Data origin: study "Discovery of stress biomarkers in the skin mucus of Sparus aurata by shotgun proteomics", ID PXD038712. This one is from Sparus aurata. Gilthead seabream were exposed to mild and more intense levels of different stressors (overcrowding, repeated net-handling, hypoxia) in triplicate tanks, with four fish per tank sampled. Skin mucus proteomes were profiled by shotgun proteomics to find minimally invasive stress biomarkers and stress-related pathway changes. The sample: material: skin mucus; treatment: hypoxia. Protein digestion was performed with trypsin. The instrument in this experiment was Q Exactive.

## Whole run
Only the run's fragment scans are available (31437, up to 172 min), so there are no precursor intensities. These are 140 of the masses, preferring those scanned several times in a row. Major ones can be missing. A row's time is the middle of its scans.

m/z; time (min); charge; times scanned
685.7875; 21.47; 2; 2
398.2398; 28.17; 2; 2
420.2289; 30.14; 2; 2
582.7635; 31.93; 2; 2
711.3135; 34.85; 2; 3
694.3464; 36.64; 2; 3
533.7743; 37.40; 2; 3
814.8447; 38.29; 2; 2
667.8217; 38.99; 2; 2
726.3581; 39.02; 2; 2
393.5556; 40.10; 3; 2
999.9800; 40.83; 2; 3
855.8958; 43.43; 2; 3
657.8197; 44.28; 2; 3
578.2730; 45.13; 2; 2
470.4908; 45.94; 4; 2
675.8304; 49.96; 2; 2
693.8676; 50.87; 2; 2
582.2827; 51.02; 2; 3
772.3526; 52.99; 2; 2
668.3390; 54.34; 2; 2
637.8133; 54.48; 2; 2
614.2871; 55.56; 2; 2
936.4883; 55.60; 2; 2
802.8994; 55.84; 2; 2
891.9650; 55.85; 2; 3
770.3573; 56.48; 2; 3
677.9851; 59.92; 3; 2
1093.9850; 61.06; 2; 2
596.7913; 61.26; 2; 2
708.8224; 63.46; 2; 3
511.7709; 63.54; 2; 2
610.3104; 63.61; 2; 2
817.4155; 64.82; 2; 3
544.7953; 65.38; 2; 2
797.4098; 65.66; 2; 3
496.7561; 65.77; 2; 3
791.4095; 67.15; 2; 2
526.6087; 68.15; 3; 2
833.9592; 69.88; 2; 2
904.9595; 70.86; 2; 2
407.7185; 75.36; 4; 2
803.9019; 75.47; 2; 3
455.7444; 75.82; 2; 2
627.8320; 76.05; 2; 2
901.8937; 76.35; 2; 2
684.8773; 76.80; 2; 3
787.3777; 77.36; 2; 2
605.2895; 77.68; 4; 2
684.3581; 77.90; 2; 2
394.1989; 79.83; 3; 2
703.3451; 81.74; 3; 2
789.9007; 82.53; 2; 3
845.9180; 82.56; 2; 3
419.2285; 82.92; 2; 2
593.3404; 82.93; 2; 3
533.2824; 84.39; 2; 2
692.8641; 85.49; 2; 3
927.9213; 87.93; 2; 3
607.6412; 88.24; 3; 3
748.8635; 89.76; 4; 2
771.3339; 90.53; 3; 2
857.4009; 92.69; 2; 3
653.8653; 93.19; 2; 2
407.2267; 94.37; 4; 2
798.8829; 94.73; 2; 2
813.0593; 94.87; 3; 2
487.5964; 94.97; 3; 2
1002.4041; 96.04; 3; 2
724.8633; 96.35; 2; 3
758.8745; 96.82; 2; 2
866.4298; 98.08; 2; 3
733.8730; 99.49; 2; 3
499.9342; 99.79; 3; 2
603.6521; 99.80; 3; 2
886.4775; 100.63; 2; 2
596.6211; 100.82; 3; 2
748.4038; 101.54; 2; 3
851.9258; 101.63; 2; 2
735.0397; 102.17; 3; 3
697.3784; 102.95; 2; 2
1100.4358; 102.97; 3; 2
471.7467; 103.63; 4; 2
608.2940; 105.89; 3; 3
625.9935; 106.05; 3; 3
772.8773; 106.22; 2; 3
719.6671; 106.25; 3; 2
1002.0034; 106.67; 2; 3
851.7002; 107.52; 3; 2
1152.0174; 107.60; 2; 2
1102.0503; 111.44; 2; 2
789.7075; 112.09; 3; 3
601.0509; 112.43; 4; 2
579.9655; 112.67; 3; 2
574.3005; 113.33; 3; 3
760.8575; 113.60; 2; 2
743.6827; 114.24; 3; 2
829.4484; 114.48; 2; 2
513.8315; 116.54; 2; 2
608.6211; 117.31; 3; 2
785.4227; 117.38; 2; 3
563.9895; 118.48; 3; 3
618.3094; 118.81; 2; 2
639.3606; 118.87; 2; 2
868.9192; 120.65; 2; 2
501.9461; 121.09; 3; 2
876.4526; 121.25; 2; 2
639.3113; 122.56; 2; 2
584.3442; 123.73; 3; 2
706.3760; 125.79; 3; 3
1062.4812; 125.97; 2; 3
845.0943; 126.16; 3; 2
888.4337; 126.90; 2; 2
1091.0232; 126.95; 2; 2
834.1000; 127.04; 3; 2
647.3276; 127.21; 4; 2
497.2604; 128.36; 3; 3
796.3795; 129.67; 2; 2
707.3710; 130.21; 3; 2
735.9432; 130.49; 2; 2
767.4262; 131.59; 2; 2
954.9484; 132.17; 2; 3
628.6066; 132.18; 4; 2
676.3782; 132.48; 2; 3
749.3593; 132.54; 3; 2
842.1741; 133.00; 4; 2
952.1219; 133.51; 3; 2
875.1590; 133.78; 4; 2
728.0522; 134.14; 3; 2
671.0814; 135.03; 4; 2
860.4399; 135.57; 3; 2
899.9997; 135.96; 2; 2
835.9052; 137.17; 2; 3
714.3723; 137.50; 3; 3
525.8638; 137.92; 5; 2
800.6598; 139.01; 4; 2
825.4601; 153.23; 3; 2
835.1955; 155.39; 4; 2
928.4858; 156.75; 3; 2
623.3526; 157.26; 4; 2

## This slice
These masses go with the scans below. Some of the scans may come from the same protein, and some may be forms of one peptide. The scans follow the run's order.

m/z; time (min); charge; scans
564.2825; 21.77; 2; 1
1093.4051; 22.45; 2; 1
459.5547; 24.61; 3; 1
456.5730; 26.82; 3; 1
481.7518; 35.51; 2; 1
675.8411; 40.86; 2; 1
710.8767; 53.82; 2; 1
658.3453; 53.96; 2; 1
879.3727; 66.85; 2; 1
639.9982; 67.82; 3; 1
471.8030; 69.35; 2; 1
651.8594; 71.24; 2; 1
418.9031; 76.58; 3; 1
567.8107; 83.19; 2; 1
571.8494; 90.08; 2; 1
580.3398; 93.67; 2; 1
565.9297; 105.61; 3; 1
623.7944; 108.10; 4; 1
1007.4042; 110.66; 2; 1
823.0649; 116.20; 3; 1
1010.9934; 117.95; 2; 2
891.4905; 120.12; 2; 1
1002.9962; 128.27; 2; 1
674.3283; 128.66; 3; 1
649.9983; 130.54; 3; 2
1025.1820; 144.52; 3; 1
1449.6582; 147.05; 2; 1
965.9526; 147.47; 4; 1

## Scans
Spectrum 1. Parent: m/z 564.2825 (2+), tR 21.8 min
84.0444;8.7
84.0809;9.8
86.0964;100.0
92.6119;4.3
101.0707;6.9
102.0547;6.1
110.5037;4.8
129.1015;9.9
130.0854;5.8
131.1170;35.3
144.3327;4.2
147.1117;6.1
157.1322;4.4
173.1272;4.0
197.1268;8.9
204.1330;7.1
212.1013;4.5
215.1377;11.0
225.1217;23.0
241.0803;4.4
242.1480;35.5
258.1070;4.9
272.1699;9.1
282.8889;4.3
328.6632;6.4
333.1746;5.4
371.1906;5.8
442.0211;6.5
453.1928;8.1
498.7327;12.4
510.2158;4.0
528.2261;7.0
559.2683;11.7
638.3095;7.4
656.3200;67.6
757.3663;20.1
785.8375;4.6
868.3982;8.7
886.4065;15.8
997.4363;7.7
Proposed peptide: LQETPPEEGK
Probability: 0.99
Ion assignments:
- 84.0444: E-H2O immonium
- 84.0809: K-NH3 immonium
- 86.0964: L/I immonium
- 101.0707: Q immonium
- 102.0547: E immonium
- 129.1015: y1-H2O
- 130.0854: y1-NH3
- 147.1117: y1
- 204.1330: y2
- 225.1217: b2-NH3
- 242.1480: b2
- 258.1070: int QE
- 328.6632: y6²⁺
- 333.1746: y3
- 371.1906: b3
- 453.1928: int PPEE
- 498.7327: y9-H2O²⁺
- 510.2158: int PPEEG
- 559.2683: y5
- 638.3095: y6-H2O
- 656.3200: y6
- 757.3663: y7
- 868.3982: y8-H2O
- 886.4065: y8
- 997.4363: y9-NH3

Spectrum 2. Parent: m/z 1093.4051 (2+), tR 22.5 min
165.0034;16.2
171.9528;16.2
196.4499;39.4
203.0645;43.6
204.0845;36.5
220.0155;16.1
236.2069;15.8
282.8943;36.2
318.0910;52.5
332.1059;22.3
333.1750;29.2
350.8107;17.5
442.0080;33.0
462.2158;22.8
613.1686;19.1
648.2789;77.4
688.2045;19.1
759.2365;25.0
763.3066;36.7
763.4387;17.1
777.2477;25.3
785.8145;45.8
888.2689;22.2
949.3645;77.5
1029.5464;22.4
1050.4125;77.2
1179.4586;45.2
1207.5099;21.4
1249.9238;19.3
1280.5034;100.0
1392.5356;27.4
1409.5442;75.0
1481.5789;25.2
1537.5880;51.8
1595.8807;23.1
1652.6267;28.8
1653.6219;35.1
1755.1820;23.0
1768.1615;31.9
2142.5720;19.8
Proposed peptide: SDDSEDGAETETGEDGEEGEK
Probability: 0.99
Ion assignments:
- 203.0645: b2
- 318.0910: b3
- 332.1059: int DSE
- 333.1750: y3
- 462.2158: y4
- 648.2789: y6
- 688.2045: b7-H2O
- 759.2365: b8-H2O
- 763.3066: y7
- 777.2477: b8
- 949.3645: y9
- 1050.4125: y10
- 1179.4586: y11
- 1280.5034: y12
- 1409.5442: y13
- 1652.6267: y16
- 1653.6219: y16 13C

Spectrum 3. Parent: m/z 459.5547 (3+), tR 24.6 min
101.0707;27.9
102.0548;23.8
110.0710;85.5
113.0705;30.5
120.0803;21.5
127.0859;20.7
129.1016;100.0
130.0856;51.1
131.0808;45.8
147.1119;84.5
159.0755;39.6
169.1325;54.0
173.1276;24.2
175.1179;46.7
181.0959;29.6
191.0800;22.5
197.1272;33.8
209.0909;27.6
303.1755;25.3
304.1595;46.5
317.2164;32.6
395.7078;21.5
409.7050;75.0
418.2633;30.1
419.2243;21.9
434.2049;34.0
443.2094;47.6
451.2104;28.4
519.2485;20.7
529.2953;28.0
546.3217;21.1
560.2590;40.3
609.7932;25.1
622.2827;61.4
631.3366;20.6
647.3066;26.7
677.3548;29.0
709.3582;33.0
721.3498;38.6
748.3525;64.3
Proposed peptide: GTVSFHTQSEQR
Probability: 0.99
Ion assignments:
- 101.0707: Q immonium
- 102.0548: E immonium
- 110.0710: H immonium
- 120.0803: F immonium
- 131.0808: a2
- 159.0755: b2
- 175.1179: y1
- 303.1755: y2
- 434.2049: y7-H2O²⁺
- 443.2094: y7²⁺
- 519.2485: y4
- 560.2590: y9²⁺
- 609.7932: y10²⁺
- 647.3066: y5
- 748.3525: y6

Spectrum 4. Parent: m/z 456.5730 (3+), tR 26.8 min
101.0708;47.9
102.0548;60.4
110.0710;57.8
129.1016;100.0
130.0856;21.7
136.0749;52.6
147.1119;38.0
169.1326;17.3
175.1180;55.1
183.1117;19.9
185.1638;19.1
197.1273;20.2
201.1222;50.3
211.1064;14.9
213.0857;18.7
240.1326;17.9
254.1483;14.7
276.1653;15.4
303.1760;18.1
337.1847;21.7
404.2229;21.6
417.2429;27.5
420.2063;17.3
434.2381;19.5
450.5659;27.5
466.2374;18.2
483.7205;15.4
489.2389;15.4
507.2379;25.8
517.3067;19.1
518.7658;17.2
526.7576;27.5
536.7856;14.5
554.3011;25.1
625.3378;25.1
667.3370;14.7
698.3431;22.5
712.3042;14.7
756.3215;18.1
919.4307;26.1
Proposed peptide: QGLQTSQAHLER
Probability: 0.90
Ion assignments:
- 101.0708: a1
- 102.0548: E immonium
- 110.0710: H immonium
- 175.1180: y1
- 417.2429: y3
- 450.5659: precursor-H2O³⁺
- 526.7576: y9-NH3²⁺
- 554.3011: y4
- 625.3378: y5

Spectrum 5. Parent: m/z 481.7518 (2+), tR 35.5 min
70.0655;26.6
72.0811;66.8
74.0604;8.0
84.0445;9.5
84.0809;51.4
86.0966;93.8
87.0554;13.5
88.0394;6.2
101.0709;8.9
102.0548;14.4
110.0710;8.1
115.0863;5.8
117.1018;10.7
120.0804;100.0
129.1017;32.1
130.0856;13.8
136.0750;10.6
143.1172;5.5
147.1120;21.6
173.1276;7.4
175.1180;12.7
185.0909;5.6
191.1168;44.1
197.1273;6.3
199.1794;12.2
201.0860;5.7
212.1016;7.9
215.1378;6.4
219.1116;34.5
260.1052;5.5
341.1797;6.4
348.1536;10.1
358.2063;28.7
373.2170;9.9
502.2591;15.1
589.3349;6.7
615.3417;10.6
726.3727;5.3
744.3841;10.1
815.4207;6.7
Proposed peptide: FAELGSPNK
Probability: 0.99
Ion assignments:
- 70.0655: P immonium
- 84.0445: E-H2O immonium
- 84.0809: K-NH3 immonium
- 86.0966: L/I immonium
- 87.0554: N immonium
- 102.0548: E immonium
- 120.0804: F immonium
- 129.1017: y1-H2O
- 130.0856: y1-NH3
- 147.1120: y1
- 185.0909: int SP
- 191.1168: a2
- 201.0860: int AE
- 212.1016: int PN
- 219.1116: b2
- 341.1797: y3-NH3
- 348.1536: b3
- 358.2063: y3
- 502.2591: y5
- 615.3417: y6
- 726.3727: y7-H2O
- 744.3841: y7
- 815.4207: y8

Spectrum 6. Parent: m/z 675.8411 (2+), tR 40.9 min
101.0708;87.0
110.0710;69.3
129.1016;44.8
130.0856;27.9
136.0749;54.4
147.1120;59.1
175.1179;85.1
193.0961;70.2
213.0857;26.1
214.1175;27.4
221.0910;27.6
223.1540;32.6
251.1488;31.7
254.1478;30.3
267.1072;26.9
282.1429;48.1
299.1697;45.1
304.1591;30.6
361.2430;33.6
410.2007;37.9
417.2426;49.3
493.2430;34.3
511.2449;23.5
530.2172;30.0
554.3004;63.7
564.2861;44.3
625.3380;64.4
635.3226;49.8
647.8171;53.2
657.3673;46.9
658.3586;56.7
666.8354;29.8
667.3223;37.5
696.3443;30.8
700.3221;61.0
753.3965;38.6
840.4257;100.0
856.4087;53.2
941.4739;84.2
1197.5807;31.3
Compared with scan 4, the neutral mass is about 17.03 Da lighter. Recurring here: that scan's y1, y3, y4 and y5.
Proposed peptide: [Gln->pyro-Glu]-QGLQTSQAHLER
Probability: 0.99
Ion assignments:
- 101.0708: Q immonium
- 110.0710: H immonium
- 175.1179: y1
- 223.1540: int HL-CO
- 251.1488: int HL
- 254.1478: a3
- 282.1429: b3
- 299.1697: int GLQ
- 304.1591: y2
- 410.2007: b4
- 417.2426: y3
- 511.2449: b5
- 554.3004: y4
- 625.3380: y5
- 666.8354: precursor-H2O²⁺
- 667.3223: precursor-NH3²⁺
- 753.3965: y6
- 840.4257: y7
- 941.4739: y8

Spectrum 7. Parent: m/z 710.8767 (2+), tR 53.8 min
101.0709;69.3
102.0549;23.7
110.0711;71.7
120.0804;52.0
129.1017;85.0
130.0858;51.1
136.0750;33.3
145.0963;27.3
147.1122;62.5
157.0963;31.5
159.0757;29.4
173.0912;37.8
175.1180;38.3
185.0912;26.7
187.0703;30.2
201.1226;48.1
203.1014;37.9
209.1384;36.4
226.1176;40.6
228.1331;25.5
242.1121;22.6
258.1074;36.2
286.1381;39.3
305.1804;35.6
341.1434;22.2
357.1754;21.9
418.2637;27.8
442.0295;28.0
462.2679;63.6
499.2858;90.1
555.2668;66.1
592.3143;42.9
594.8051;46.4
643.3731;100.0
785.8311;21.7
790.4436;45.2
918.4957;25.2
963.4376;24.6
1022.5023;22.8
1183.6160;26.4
Proposed peptide: TTTAQQFPQIGTK
Probability: 0.99
Ion assignments:
- 101.0709: Q immonium
- 120.0804: F immonium
- 129.1017: y1-H2O
- 130.0858: y1-NH3
- 147.1122: y1
- 185.0912: b2-H2O
- 203.1014: b2
- 286.1381: b3-H2O
- 305.1804: y3
- 357.1754: b4-H2O
- 418.2637: y4
- 643.3731: y6
- 790.4436: y7
- 918.4957: y8

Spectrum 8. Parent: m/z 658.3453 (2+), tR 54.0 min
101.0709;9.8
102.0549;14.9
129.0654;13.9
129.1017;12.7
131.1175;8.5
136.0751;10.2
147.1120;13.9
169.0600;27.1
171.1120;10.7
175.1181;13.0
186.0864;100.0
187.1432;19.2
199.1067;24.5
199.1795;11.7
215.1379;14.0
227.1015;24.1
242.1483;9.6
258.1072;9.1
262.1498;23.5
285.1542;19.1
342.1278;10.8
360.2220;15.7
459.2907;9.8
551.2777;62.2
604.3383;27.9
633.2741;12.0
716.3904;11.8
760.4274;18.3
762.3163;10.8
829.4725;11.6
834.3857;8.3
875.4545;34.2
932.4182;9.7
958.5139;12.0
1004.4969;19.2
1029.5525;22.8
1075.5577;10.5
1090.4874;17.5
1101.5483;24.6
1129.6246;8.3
Proposed peptide: ITPEDGVTTLNR
Probability: 0.99
Ion assignments:
- 102.0549: E immonium
- 175.1181: y1
- 187.1432: a2
- 215.1379: b2
- 342.1278: int PED
- 551.2777: y10²⁺
- 604.3383: y5
- 760.4274: y7
- 875.4545: y8
- 1004.4969: y9
- 1101.5483: y10
Another precursor seems to contribute: GQVAELQEVNVK/2 at m/z 657.36, with y1 147.1120, b2 186.0864, b3 285.1542, y3 360.2220, y4 459.2907, y6 716.3904, y7 829.4725, y8 958.5139, y9 1029.5525

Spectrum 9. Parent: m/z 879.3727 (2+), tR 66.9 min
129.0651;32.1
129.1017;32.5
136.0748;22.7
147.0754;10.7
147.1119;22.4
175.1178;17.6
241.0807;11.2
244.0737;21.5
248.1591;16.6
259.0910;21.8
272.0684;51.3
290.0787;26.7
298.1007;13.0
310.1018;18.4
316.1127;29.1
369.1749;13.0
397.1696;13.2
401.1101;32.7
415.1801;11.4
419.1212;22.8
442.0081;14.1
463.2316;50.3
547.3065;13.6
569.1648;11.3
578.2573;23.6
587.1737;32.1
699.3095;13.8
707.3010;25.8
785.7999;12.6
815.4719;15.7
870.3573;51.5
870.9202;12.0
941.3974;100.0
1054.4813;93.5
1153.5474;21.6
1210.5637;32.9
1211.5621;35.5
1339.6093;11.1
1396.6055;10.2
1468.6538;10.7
Proposed peptide: EC[Carbamidomethyl]EEGVIAYEDC[Carbamidomethyl]GVK
Probability: 0.99
Ion assignments:
- 129.1017: y1-H2O
- 136.0748: Y immonium
- 147.1119: y1
- 241.0807: int EE-H2O
- 259.0910: int EE
- 272.0684: b2-H2O
- 290.0787: b2
- 298.1007: int EEG-H2O
- 316.1127: int EEG
- 401.1101: b3-H2O
- 415.1801: int EEGV
- 419.1212: b3
- 463.2316: y4
- 578.2573: y5
- 587.1737: b5-H2O
- 707.3010: y6
- 870.3573: y7
- 941.3974: y8
- 1054.4813: y9
- 1153.5474: y10
- 1210.5637: y11
- 1211.5621: y11 13C
- 1339.6093: y12
- 1468.6538: y13

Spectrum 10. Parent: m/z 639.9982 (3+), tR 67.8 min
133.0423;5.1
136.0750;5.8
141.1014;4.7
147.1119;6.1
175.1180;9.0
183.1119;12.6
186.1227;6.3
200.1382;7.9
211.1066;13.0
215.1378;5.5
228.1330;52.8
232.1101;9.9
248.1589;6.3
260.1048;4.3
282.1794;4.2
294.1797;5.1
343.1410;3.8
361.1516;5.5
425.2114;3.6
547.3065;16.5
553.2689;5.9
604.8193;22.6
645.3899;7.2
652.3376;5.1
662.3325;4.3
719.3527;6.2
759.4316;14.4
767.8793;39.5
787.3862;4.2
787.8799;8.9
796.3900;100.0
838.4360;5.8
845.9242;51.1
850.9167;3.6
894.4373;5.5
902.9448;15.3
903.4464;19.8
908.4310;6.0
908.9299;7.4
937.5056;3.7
Proposed peptide: LNVGPNDDRVSVVQYSR
Probability: 0.99
Ion assignments:
- 136.0750: Y immonium
- 175.1180: y1
- 200.1382: a2
- 211.1066: b2-NH3
- 228.1330: b2
- 425.2114: y3
- 547.3065: y9²⁺
- 553.2689: y4
- 604.8193: y10²⁺
- 652.3376: y5
- 662.3325: y11²⁺
- 719.3527: y12²⁺
- 767.8793: y13²⁺
- 787.3862: y14-H2O²⁺
- 787.8799: y14-NH3²⁺
- 796.3900: y14²⁺
- 838.4360: y7
- 845.9242: y15²⁺
- 894.4373: y16-NH3²⁺
- 902.9448: y16²⁺
- 903.4464: y16²⁺ 13C
- 937.5056: y8

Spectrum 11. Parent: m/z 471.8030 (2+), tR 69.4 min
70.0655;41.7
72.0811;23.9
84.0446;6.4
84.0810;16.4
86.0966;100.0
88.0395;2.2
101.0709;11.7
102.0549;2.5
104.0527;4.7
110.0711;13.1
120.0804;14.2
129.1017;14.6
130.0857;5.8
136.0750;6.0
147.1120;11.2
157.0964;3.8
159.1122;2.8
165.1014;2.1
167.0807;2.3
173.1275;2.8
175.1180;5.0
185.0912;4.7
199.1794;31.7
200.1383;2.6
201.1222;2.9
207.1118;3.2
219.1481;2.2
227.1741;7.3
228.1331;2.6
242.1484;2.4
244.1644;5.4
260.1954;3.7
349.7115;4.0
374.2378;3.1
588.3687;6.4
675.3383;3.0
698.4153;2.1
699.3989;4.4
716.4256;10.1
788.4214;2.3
Proposed peptide: LLQTLNLK
Probability: 0.99
Ion assignments:
- 84.0446: Q-NH3 immonium
- 84.0810: K-NH3 immonium
- 86.0966: L/I immonium
- 101.0709: Q immonium
- 129.1017: y1-H2O
- 130.0857: y1-NH3
- 147.1120: y1
- 199.1794: a2
- 200.1383: int LN-CO
- 227.1741: b2
- 228.1331: int LN
- 242.1484: int LQ
- 244.1644: y4²⁺
- 260.1954: y2
- 349.7115: y6-H2O²⁺
- 374.2378: y3
- 588.3687: y5
- 698.4153: y6-H2O
- 699.3989: y6-NH3
- 716.4256: y6

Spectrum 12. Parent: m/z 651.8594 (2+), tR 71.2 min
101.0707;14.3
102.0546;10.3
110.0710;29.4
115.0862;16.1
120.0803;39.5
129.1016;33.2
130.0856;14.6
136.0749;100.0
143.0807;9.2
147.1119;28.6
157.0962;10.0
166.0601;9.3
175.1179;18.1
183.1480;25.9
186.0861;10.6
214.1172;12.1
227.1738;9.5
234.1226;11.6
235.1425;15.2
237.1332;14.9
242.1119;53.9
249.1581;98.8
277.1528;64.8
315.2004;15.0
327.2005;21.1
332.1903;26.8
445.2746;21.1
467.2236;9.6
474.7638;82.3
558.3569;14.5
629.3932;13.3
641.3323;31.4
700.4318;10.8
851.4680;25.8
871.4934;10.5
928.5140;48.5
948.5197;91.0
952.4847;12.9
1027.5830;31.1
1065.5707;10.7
Proposed peptide: SGPLPPLPGQSPR
Probability: 0.90
Ion assignments:
- 101.0707: Q immonium
- 175.1179: y1
- 214.1172: a3
- 242.1119: b3
- 467.2236: int PGQSP
- 474.7638: y9²⁺
- 641.3323: y6
- 851.4680: y8
- 948.5197: y9

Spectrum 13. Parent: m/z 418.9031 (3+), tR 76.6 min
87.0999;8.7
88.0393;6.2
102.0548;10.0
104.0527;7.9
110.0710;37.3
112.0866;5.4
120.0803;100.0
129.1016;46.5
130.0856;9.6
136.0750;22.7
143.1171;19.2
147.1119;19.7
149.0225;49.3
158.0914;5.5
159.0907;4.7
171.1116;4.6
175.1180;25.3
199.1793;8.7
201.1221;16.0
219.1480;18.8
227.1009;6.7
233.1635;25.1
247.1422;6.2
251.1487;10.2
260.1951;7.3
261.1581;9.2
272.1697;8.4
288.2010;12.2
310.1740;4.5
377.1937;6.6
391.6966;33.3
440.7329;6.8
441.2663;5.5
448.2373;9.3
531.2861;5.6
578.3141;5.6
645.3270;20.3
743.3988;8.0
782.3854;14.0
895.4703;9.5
Proposed peptide: VFILHNNELR
Probability: 0.99
Ion assignments:
- 102.0548: E immonium
- 110.0710: H immonium
- 112.0866: R-NH3 immonium
- 120.0803: F immonium
- 158.0914: y1-NH3
- 175.1180: y1
- 219.1480: a2
- 233.1635: int FI-CO
- 247.1422: b2
- 251.1487: int LH
- 261.1581: int FI
- 288.2010: y2
- 391.6966: y6²⁺
- 448.2373: y7²⁺
- 531.2861: y4
- 578.3141: y9²⁺
- 645.3270: y5
- 782.3854: y6
- 895.4703: y7

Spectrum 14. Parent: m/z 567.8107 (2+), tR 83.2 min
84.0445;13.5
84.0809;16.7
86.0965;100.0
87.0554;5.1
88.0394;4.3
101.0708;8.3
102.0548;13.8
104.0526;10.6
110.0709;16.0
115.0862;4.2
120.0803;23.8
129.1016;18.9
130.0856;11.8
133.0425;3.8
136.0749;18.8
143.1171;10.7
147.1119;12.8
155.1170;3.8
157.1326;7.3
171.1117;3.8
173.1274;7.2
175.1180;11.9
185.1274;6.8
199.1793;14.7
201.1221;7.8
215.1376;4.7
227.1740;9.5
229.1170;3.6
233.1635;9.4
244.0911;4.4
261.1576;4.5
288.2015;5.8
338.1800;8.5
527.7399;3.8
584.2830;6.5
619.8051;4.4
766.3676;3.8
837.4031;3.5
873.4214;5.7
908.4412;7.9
Proposed peptide: LLAAIAEDYR
Probability: 0.99
Ion assignments:
- 84.0445: E-H2O immonium
- 86.0965: L/I immonium
- 88.0394: D immonium
- 102.0548: E immonium
- 136.0749: Y immonium
- 157.1326: int LA-CO
- 175.1180: y1
- 185.1274: int LA
- 199.1793: a2
- 227.1740: b2
- 338.1800: y2
- 766.3676: y6
- 837.4031: y7
- 908.4412: y8

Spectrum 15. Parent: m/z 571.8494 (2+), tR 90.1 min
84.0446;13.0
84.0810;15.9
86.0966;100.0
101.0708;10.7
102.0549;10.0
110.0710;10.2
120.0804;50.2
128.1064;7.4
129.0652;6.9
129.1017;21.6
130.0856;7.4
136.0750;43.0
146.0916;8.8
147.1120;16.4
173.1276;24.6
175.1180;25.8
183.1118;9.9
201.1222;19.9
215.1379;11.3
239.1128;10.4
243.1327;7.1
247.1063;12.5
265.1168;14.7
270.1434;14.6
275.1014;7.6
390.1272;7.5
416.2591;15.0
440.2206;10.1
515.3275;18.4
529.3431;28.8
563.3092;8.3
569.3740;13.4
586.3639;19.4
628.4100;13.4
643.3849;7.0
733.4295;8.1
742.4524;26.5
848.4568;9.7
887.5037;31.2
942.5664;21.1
Proposed peptide: VTSLNVGAIIR
Probability: 0.99
Ion assignments:
- 86.0966: L/I immonium
- 173.1276: a2
- 175.1180: y1
- 183.1118: b2-H2O
- 201.1222: b2
- 270.1434: b3-H2O
- 529.3431: y5
- 628.4100: y6
- 742.4524: y7
- 942.5664: y9
Another precursor seems to contribute: EYDFAVAVAR/2 at m/z 570.79, with y4 416.2591, y5 515.3275, y6 586.3639, y7 733.4295, y8 848.4568

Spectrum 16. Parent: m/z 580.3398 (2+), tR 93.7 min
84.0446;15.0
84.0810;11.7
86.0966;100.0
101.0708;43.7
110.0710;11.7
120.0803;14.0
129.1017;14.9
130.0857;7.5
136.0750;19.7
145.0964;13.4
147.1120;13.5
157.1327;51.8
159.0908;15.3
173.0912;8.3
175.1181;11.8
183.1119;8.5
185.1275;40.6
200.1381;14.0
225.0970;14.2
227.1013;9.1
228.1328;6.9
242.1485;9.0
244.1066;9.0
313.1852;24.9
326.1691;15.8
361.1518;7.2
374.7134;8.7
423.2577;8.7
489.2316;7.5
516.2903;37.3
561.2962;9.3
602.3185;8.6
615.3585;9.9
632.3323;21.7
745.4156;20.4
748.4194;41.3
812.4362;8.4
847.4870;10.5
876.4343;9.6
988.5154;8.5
Proposed peptide: ALQVPEVYLK
Probability: 0.99
Ion assignments:
- 84.0446: E-H2O immonium
- 84.0810: K-NH3 immonium
- 86.0966: L/I immonium
- 101.0708: Q immonium
- 129.1017: y1-H2O
- 130.0857: y1-NH3
- 136.0750: Y immonium
- 147.1120: y1
- 157.1327: a2
- 185.1275: b2
- 200.1381: int QV-CO
- 227.1013: int PE
- 228.1328: int QV
- 242.1485: int LQ
- 313.1852: b3
- 326.1691: int VPE
- 374.7134: y6²⁺
- 423.2577: y3
- 489.2316: int PEVY
- 602.3185: int PEVYL
- 748.4194: y6
- 847.4870: y7

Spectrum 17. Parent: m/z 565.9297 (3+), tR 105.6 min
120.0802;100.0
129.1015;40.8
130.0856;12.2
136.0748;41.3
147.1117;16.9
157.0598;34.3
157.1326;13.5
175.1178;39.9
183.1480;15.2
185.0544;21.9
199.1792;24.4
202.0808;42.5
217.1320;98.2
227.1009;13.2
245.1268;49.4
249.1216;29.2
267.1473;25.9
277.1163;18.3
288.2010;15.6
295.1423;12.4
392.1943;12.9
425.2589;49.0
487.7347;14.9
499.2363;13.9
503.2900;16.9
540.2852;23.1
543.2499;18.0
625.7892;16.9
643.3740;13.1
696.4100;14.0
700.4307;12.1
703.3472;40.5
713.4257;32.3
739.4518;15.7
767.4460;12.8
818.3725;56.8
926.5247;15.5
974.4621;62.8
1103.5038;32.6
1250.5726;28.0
Proposed peptide: SNPFFEGVDYDHIR
Probability: 0.99
Ion assignments:
- 120.0802: F immonium
- 136.0748: Y immonium
- 175.1178: y1
- 185.0544: b2-NH3
- 202.0808: b2
- 217.1320: int PF-CO
- 245.1268: int PF
- 249.1216: int FE-CO
- 267.1473: int FF-CO
- 277.1163: int FE
- 288.2010: y2
- 295.1423: int FF
- 392.1943: int PFF
- 425.2589: y3
- 487.7347: y8²⁺
- 540.2852: y4
- 543.2499: y9-H2O²⁺
- 625.7892: y10²⁺
- 703.3472: y5
- 818.3725: y6
- 974.4621: y8
- 1103.5038: y9
- 1250.5726: y10

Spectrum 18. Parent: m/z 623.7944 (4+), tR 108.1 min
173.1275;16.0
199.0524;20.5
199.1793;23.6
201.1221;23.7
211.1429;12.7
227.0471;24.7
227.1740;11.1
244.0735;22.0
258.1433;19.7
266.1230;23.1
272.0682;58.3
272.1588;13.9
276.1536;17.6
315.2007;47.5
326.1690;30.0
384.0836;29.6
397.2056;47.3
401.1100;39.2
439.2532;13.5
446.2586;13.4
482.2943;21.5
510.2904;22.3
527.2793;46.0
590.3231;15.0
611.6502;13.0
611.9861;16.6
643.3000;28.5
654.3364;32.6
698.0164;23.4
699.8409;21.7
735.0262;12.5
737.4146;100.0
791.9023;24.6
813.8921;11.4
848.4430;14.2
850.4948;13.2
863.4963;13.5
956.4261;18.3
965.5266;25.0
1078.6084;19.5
Proposed peptide: C[Carbamidomethyl]Q[Ammonia-loss]EMGAHLAILSNKEEHDAVEK
Probability: 0.75
Ion assignments:
- 244.0735: a2
- 258.1433: y2-H2O
- 266.1230: int GAH
- 272.0682: b2
- 276.1536: y2
- 384.0836: b3-NH3
- 401.1100: b3
- 446.2586: y4
- 611.6502: y16³⁺
- 611.9861: y16³⁺ 13C
- 643.3000: y11²⁺
- 654.3364: y18³⁺
- 698.0164: y19³⁺
- 699.8409: y12²⁺
- 791.9023: y14²⁺
- 848.4430: y15²⁺
- 956.4261: y8

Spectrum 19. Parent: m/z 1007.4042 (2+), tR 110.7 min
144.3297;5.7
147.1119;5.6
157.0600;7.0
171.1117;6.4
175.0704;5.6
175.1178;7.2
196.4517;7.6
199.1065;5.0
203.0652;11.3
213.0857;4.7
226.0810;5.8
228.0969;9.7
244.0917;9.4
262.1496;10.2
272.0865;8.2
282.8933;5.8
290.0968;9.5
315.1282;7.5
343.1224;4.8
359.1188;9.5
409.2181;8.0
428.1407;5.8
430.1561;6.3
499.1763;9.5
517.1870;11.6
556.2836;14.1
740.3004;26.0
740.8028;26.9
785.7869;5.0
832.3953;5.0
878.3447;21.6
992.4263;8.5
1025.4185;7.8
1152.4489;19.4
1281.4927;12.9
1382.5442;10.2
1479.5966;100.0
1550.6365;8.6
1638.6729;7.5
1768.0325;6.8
Proposed peptide: no reliable match

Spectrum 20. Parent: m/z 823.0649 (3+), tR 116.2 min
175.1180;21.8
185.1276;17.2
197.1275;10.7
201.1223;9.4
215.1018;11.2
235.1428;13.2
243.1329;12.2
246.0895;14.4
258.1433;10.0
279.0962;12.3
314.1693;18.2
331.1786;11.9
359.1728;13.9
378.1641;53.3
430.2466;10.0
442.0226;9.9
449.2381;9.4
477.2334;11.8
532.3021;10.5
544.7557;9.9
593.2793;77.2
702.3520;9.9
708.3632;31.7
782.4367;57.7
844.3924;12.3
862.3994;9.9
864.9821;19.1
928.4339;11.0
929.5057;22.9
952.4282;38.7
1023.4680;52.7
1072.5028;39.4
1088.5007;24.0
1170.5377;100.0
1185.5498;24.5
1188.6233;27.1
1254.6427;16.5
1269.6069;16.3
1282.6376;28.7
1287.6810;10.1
Proposed peptide: FVNRPDDLDPLPPEEGDLC[Carbamidomethyl]LR
Probability: 0.90
Ion assignments:
- 175.1180: y1
- 544.7557: y9²⁺
- 593.2793: y10²⁺
- 844.3924: b7
- 862.3994: y7
- 1072.5028: b9
- 1088.5007: y9
- 1185.5498: y10
- 1254.6427: a11
- 1282.6376: b11

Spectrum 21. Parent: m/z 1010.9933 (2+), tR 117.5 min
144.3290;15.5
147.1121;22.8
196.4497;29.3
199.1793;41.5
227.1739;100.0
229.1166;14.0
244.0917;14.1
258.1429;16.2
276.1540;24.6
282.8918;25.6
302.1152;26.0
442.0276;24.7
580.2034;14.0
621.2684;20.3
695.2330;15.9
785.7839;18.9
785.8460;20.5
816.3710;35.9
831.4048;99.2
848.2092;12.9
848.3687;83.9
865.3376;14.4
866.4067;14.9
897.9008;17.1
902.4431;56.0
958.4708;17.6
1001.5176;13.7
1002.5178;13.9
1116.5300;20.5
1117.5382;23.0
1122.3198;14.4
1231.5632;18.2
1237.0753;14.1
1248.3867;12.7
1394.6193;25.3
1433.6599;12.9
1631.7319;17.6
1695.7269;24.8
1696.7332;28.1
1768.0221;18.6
Proposed peptide: ILVPGM[Oxidation]YDDVAPLTDEEK
Probability: 0.98
Ion assignments:
- 147.1121: y1
- 199.1793: a2
- 227.1739: b2
- 258.1429: y2-H2O
- 276.1540: y2
- 302.1152: int PGM[Oxidation]
- 580.2034: int PGM[Oxidation]YD
- 621.2684: y5
- 695.2330: int PGM[Oxidation]YDD
- 816.3710: y15-CH4SO²⁺
- 831.4048: y7
- 848.3687: y15²⁺
- 897.9008: y16²⁺
- 902.4431: y8
- 1001.5176: y9
- 1002.5178: y9 13C
- 1116.5300: y10
- 1117.5382: y10 13C
- 1231.5632: y11
- 1394.6193: y12
- 1631.7319: y15-CH4SO
- 1695.7269: y15
- 1696.7332: y15 13C

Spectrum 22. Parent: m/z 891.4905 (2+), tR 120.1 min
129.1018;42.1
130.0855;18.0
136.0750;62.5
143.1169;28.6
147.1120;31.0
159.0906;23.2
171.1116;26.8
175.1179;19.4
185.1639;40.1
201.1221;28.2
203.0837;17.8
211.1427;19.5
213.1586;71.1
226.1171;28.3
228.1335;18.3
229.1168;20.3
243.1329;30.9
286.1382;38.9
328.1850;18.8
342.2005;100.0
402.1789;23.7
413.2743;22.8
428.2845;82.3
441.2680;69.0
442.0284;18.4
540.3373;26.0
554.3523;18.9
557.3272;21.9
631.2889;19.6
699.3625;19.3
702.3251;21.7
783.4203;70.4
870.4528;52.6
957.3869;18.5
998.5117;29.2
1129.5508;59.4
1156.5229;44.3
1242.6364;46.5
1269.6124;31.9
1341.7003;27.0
Proposed peptide: VLEVVLMQSPEEPLAK
Probability: 0.99
Ion assignments:
- 129.1018: y1-H2O
- 130.0855: y1-NH3
- 147.1120: y1
- 185.1639: a2
- 201.1221: y2-NH3
- 211.1427: int PL
- 213.1586: b2
- 229.1168: int EV
- 243.1329: int LE
- 328.1850: int EVV
- 342.2005: b3
- 413.2743: a4
- 428.2845: y4
- 441.2680: b4
- 540.3373: b5
- 557.3272: y5
- 783.4203: y7
- 870.4528: y8
- 998.5117: y9
- 1129.5508: y10
- 1242.6364: y11
- 1341.7003: y12

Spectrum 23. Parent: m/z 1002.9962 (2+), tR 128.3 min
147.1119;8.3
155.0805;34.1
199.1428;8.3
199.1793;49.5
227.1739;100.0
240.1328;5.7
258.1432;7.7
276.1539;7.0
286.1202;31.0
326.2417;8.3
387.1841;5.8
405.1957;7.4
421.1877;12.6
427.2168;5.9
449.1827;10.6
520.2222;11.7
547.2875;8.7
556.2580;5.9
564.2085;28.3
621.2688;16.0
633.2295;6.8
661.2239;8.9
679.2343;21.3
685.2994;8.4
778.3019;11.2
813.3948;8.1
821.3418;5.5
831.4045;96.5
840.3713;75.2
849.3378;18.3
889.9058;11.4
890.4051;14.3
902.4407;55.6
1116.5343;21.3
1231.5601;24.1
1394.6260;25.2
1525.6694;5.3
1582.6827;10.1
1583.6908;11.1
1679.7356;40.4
Relative to scan 21, this peptide measures about 15.99 Da lighter. The peaks in common include scan 21's y1, y2, y5, y7, y8, y10, y11 and y12. Moved by the same mass, divided by the ion's charge: scan 21's y15 to 1679.7356, y15²⁺ to 840.3713, y16²⁺ to 889.9058.
Proposed peptide: ILVPGMYDDVAPLTDEEK
Probability: 0.99
Ion assignments:
- 147.1119: y1
- 155.0805: int PG
- 199.1793: a2
- 227.1739: b2
- 258.1432: y2-H2O
- 276.1539: y2
- 286.1202: int PGM
- 326.2417: b3
- 387.1841: y3-H2O
- 405.1957: y3
- 427.2168: int PLTD
- 449.1827: int PGMY
- 520.2222: y4
- 556.2580: int PLTDE
- 564.2085: int PGMYD
- 621.2688: y5
- 679.2343: int PGMYDD
- 685.2994: int PLTDEE
- 813.3948: y7-H2O
- 831.4045: y7
- 840.3713: y15²⁺
- 889.9058: y16²⁺
- 890.4051: y16²⁺ 13C
- 902.4407: y8
- 1116.5343: y10
- 1231.5601: y11
- 1394.6260: y12
- 1525.6694: y13
- 1582.6827: y14
- 1583.6908: y14 13C
- 1679.7356: y15

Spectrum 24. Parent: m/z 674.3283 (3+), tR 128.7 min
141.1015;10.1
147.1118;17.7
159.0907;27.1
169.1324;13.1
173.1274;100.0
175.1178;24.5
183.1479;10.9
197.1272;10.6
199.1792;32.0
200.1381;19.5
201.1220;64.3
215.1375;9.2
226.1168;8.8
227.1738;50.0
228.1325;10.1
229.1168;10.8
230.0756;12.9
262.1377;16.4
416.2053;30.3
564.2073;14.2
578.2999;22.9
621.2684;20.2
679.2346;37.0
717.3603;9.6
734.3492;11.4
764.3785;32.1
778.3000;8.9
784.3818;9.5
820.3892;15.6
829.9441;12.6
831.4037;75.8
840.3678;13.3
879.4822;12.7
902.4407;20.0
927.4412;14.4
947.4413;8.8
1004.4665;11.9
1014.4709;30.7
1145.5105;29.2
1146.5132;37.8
Same neutral mass as scan 21, at another charge, but 11 min later. Recurring here: scan 21's b2, y1, y5, y7 and y8.
Proposed peptide: ILVPGM[Oxidation]YDDVAPLTDEEK
Probability: 0.90
Ion assignments:
- 147.1118: y1
- 199.1792: a2
- 227.1738: b2
- 416.2053: y7²⁺
- 621.2684: y5
- 734.3492: y6
- 831.4037: y7
- 902.4407: y8

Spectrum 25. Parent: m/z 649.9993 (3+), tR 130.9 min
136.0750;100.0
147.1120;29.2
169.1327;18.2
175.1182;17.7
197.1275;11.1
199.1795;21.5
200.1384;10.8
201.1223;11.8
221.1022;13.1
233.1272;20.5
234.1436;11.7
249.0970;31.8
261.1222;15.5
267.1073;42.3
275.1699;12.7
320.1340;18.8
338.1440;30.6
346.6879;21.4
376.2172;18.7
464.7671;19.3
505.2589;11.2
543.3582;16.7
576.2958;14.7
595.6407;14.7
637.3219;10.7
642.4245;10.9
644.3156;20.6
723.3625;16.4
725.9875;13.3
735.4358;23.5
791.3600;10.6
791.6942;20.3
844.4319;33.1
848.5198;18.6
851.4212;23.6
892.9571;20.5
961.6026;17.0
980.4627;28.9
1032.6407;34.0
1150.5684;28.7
Proposed peptide: YPSLSLHGIEGAFAETGAK
Probability: 0.99
Ion assignments:
- 136.0750: Y immonium
- 147.1120: y1
- 200.1384: y2-H2O
- 201.1223: y2-NH3
- 233.1272: a2
- 261.1222: b2
- 275.1699: y3
- 376.2172: y4
- 505.2589: y5
- 576.2958: y6
- 595.6407: y18³⁺
- 644.3156: y13²⁺
- 723.3625: y7
- 844.4319: y17²⁺
- 851.4212: y9
- 892.9571: y18²⁺
- 980.4627: y10
- 1150.5684: y12

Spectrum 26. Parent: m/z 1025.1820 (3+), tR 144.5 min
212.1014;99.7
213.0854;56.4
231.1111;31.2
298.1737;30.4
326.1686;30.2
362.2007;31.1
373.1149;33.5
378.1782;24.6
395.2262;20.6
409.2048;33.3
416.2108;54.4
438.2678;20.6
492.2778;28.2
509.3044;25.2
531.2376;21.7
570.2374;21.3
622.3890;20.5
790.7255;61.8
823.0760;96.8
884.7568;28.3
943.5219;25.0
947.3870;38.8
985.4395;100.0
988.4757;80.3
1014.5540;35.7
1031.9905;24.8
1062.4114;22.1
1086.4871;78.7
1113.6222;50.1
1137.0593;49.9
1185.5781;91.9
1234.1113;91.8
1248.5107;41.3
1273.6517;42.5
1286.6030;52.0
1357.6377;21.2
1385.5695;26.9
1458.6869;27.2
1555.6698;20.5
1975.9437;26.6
Proposed peptide: FTFPNPPPLSPPILGLHSVDFC[Carbamidomethyl]YDSQK
Probability: 0.90
Ion assignments:
- 231.1111: b2-H2O
- 298.1737: int PLS
- 362.2007: y3
- 378.1782: b3-H2O
- 395.2262: int PPLS
- 492.2778: int PPPLS
- 947.3870: y7
- 988.4757: y17²⁺
- 1031.9905: y18²⁺
- 1062.4114: y8
- 1137.0593: y20²⁺
- 1185.5781: y21²⁺
- 1234.1113: y22²⁺
- 1248.5107: y10
- 1385.5695: y11
- 1555.6698: y13
- 1975.9437: y17

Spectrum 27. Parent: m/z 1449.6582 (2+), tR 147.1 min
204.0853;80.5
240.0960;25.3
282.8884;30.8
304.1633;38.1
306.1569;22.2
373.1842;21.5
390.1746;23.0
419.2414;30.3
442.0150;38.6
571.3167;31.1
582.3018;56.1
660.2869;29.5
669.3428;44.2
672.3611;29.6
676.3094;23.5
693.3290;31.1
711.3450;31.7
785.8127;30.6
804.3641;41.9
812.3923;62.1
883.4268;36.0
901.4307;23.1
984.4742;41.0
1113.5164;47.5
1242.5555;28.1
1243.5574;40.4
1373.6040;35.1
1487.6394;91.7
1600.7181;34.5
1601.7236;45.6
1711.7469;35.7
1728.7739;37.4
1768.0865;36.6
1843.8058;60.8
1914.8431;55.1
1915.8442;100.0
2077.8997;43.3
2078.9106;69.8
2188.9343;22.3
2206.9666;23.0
Proposed peptide: VGFFNQQYADQLNMEETATEYLMR
Probability: 0.99
Ion assignments:
- 304.1633: b3
- 306.1569: y2
- 390.1746: int FNQ
- 419.2414: y3
- 582.3018: y4
- 676.3094: b6-NH3
- 693.3290: b6
- 711.3450: y5
- 804.3641: b7-NH3
- 812.3923: y6
- 883.4268: y7
- 984.4742: y8
- 1113.5164: y9
- 1242.5555: y10
- 1243.5574: y10 13C
- 1373.6040: y11
- 1487.6394: y12
- 1600.7181: y13
- 1601.7236: y13 13C
- 1711.7469: y14-NH3
- 1728.7739: y14
- 1843.8058: y15
- 2077.8997: y17
- 2078.9106: y17 13C
- 2188.9343: y18-NH3

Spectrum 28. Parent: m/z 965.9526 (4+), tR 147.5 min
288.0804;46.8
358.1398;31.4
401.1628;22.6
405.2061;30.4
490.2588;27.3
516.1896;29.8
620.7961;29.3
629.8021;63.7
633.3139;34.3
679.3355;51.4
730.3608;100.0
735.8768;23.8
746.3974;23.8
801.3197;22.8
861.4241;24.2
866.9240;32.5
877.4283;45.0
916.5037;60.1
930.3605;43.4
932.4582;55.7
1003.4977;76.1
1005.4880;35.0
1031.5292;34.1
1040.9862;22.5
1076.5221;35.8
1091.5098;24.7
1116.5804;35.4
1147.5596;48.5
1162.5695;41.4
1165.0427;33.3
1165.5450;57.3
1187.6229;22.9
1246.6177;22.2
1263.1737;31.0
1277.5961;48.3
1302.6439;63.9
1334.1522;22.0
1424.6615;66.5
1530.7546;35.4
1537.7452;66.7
Proposed peptide: VAEEENEEPMEIPSEDDGTVLLSTVAAQFPGAC[Carbamidomethyl]GLR
Probability: 0.90
Ion assignments:
- 288.0804: int DDG
- 358.1398: int EPM
- 633.3139: y6
- 730.3608: y7
- 801.3197: b7
- 877.4283: y8
- 930.3605: b8
- 1005.4880: y9
- 1076.5221: y10
- 1147.5596: y11
- 1246.6177: y12

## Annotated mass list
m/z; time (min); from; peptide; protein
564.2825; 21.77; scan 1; LQETPPEEGK; CPSF1
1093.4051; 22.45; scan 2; SDDSEDGAETETGEDGEEGEK; CPSF1
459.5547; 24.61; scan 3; GTVSFHTQSEQR; CSDE1
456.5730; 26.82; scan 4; QGLQTSQAHLER; GAPVD1
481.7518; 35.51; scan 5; FAELGSPNK; CNDP2
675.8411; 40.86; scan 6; [Gln->pyro-Glu]-QGLQTSQAHLER; GAPVD1
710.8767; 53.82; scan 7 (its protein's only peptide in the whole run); TTTAQQFPQIGTK; Uncharacterized LOC115571939 (A0A671WYR0) (rests on one peptide)
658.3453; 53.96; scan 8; ITPEDGVTTLNR; PRKCD
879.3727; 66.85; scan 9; EC[Carbamidomethyl]EEGVIAYEDC[Carbamidomethyl]GVK; CSDE1
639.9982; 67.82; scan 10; LNVGPNDDRVSVVQYSR; VWFA domain-containing protein (A0A671VBJ5)
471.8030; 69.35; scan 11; LLQTLNLK; LRSAM1
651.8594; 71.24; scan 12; SGPLPPLPGQSPR; WAS
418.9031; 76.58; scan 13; VFILHNNELR; LRSAM1
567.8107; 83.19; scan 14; LLAAIAEDYR; GAPVD1
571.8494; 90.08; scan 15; VTSLNVGAIIR; XAB2
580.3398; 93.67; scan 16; ALQVPEVYLK; GAPVD1
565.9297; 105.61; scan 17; SNPFFEGVDYDHIR; STK38
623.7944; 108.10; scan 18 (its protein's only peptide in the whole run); C[Carbamidomethyl]Q[Ammonia-loss]EMGAHLAILSNKEEHDAVEK (uncertain); cldc1, if the peptide is right (rests on one peptide)
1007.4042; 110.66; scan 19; no label; -
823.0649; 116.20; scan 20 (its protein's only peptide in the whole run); FVNRPDDLDPLPPEEGDLC[Carbamidomethyl]LR; si:ch211-212k18.15 (rests on one peptide)
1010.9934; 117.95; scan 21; ILVPGM[Oxidation]YDDVAPLTDEEK; CNDP2
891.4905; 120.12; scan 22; VLEVVLMQSPEEPLAK; PRKCD
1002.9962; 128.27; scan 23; ILVPGMYDDVAPLTDEEK; CNDP2
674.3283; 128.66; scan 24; ILVPGM[Oxidation]YDDVAPLTDEEK; CNDP2
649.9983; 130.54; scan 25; YPSLSLHGIEGAFAETGAK; CNDP2
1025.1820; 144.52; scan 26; FTFPNPPPLSPPILGLHSVDFC[Carbamidomethyl]YDSQK; ABCF1
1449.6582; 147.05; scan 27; VGFFNQQYADQLNMEETATEYLMR; ABCF1
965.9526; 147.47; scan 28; VAEEENEEPMEIPSEDDGTVLLSTVAAQFPGAC[Carbamidomethyl]GLR; TARDBP

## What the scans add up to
- Scans 1 and 2: 2 peptides of Cleavage and polyadenylation specificity factor subunit 1 (CPSF1, A0A671UN50). These scans cover residues 400-409 and 555-575 of its 1474 residues.
- Scans 3 and 9: 2 peptides of Cold shock domain-containing protein E1 (CSDE1, A0A671Y4G4). These scans cover residues 487-498 and 534-548 of its 880 residues.
- Scans 4, 6, 14 and 16: 3 peptides of GTPase-activating protein and VPS9 domain-containing protein 1 (GAPVD1, A0A671UMW0). These scans cover residues 1206-1215, 1229-1240 and 1368-1377 of its 1485 residues.
- Scans 5, 21, 23, 24 and 25: 3 peptides of Cytosolic non-specific dipeptidase (CNDP2, A0A671W6L7). These scans cover residues 257-274, 311-329 and 365-373 of its 474 residues.
- Scans 8 and 22: 2 peptides of Protein kinase C (PRKCD, A0A671V8W0). These scans cover residues 66-81 and 141-152 of its 689 residues.
- Scans 11 and 13: 2 peptides of Leucine rich repeat and sterile alpha motif containing 1 (LRSAM1, A0A671V291). These scans cover residues 59-68 and 128-135 of its 732 residues.
- Scans 26 and 27: 2 peptides of ATP-binding cassette sub-family F member 1 (ABCF1, A0A671U290). These scans cover residues 618-644 and 696-719 of its 851 residues.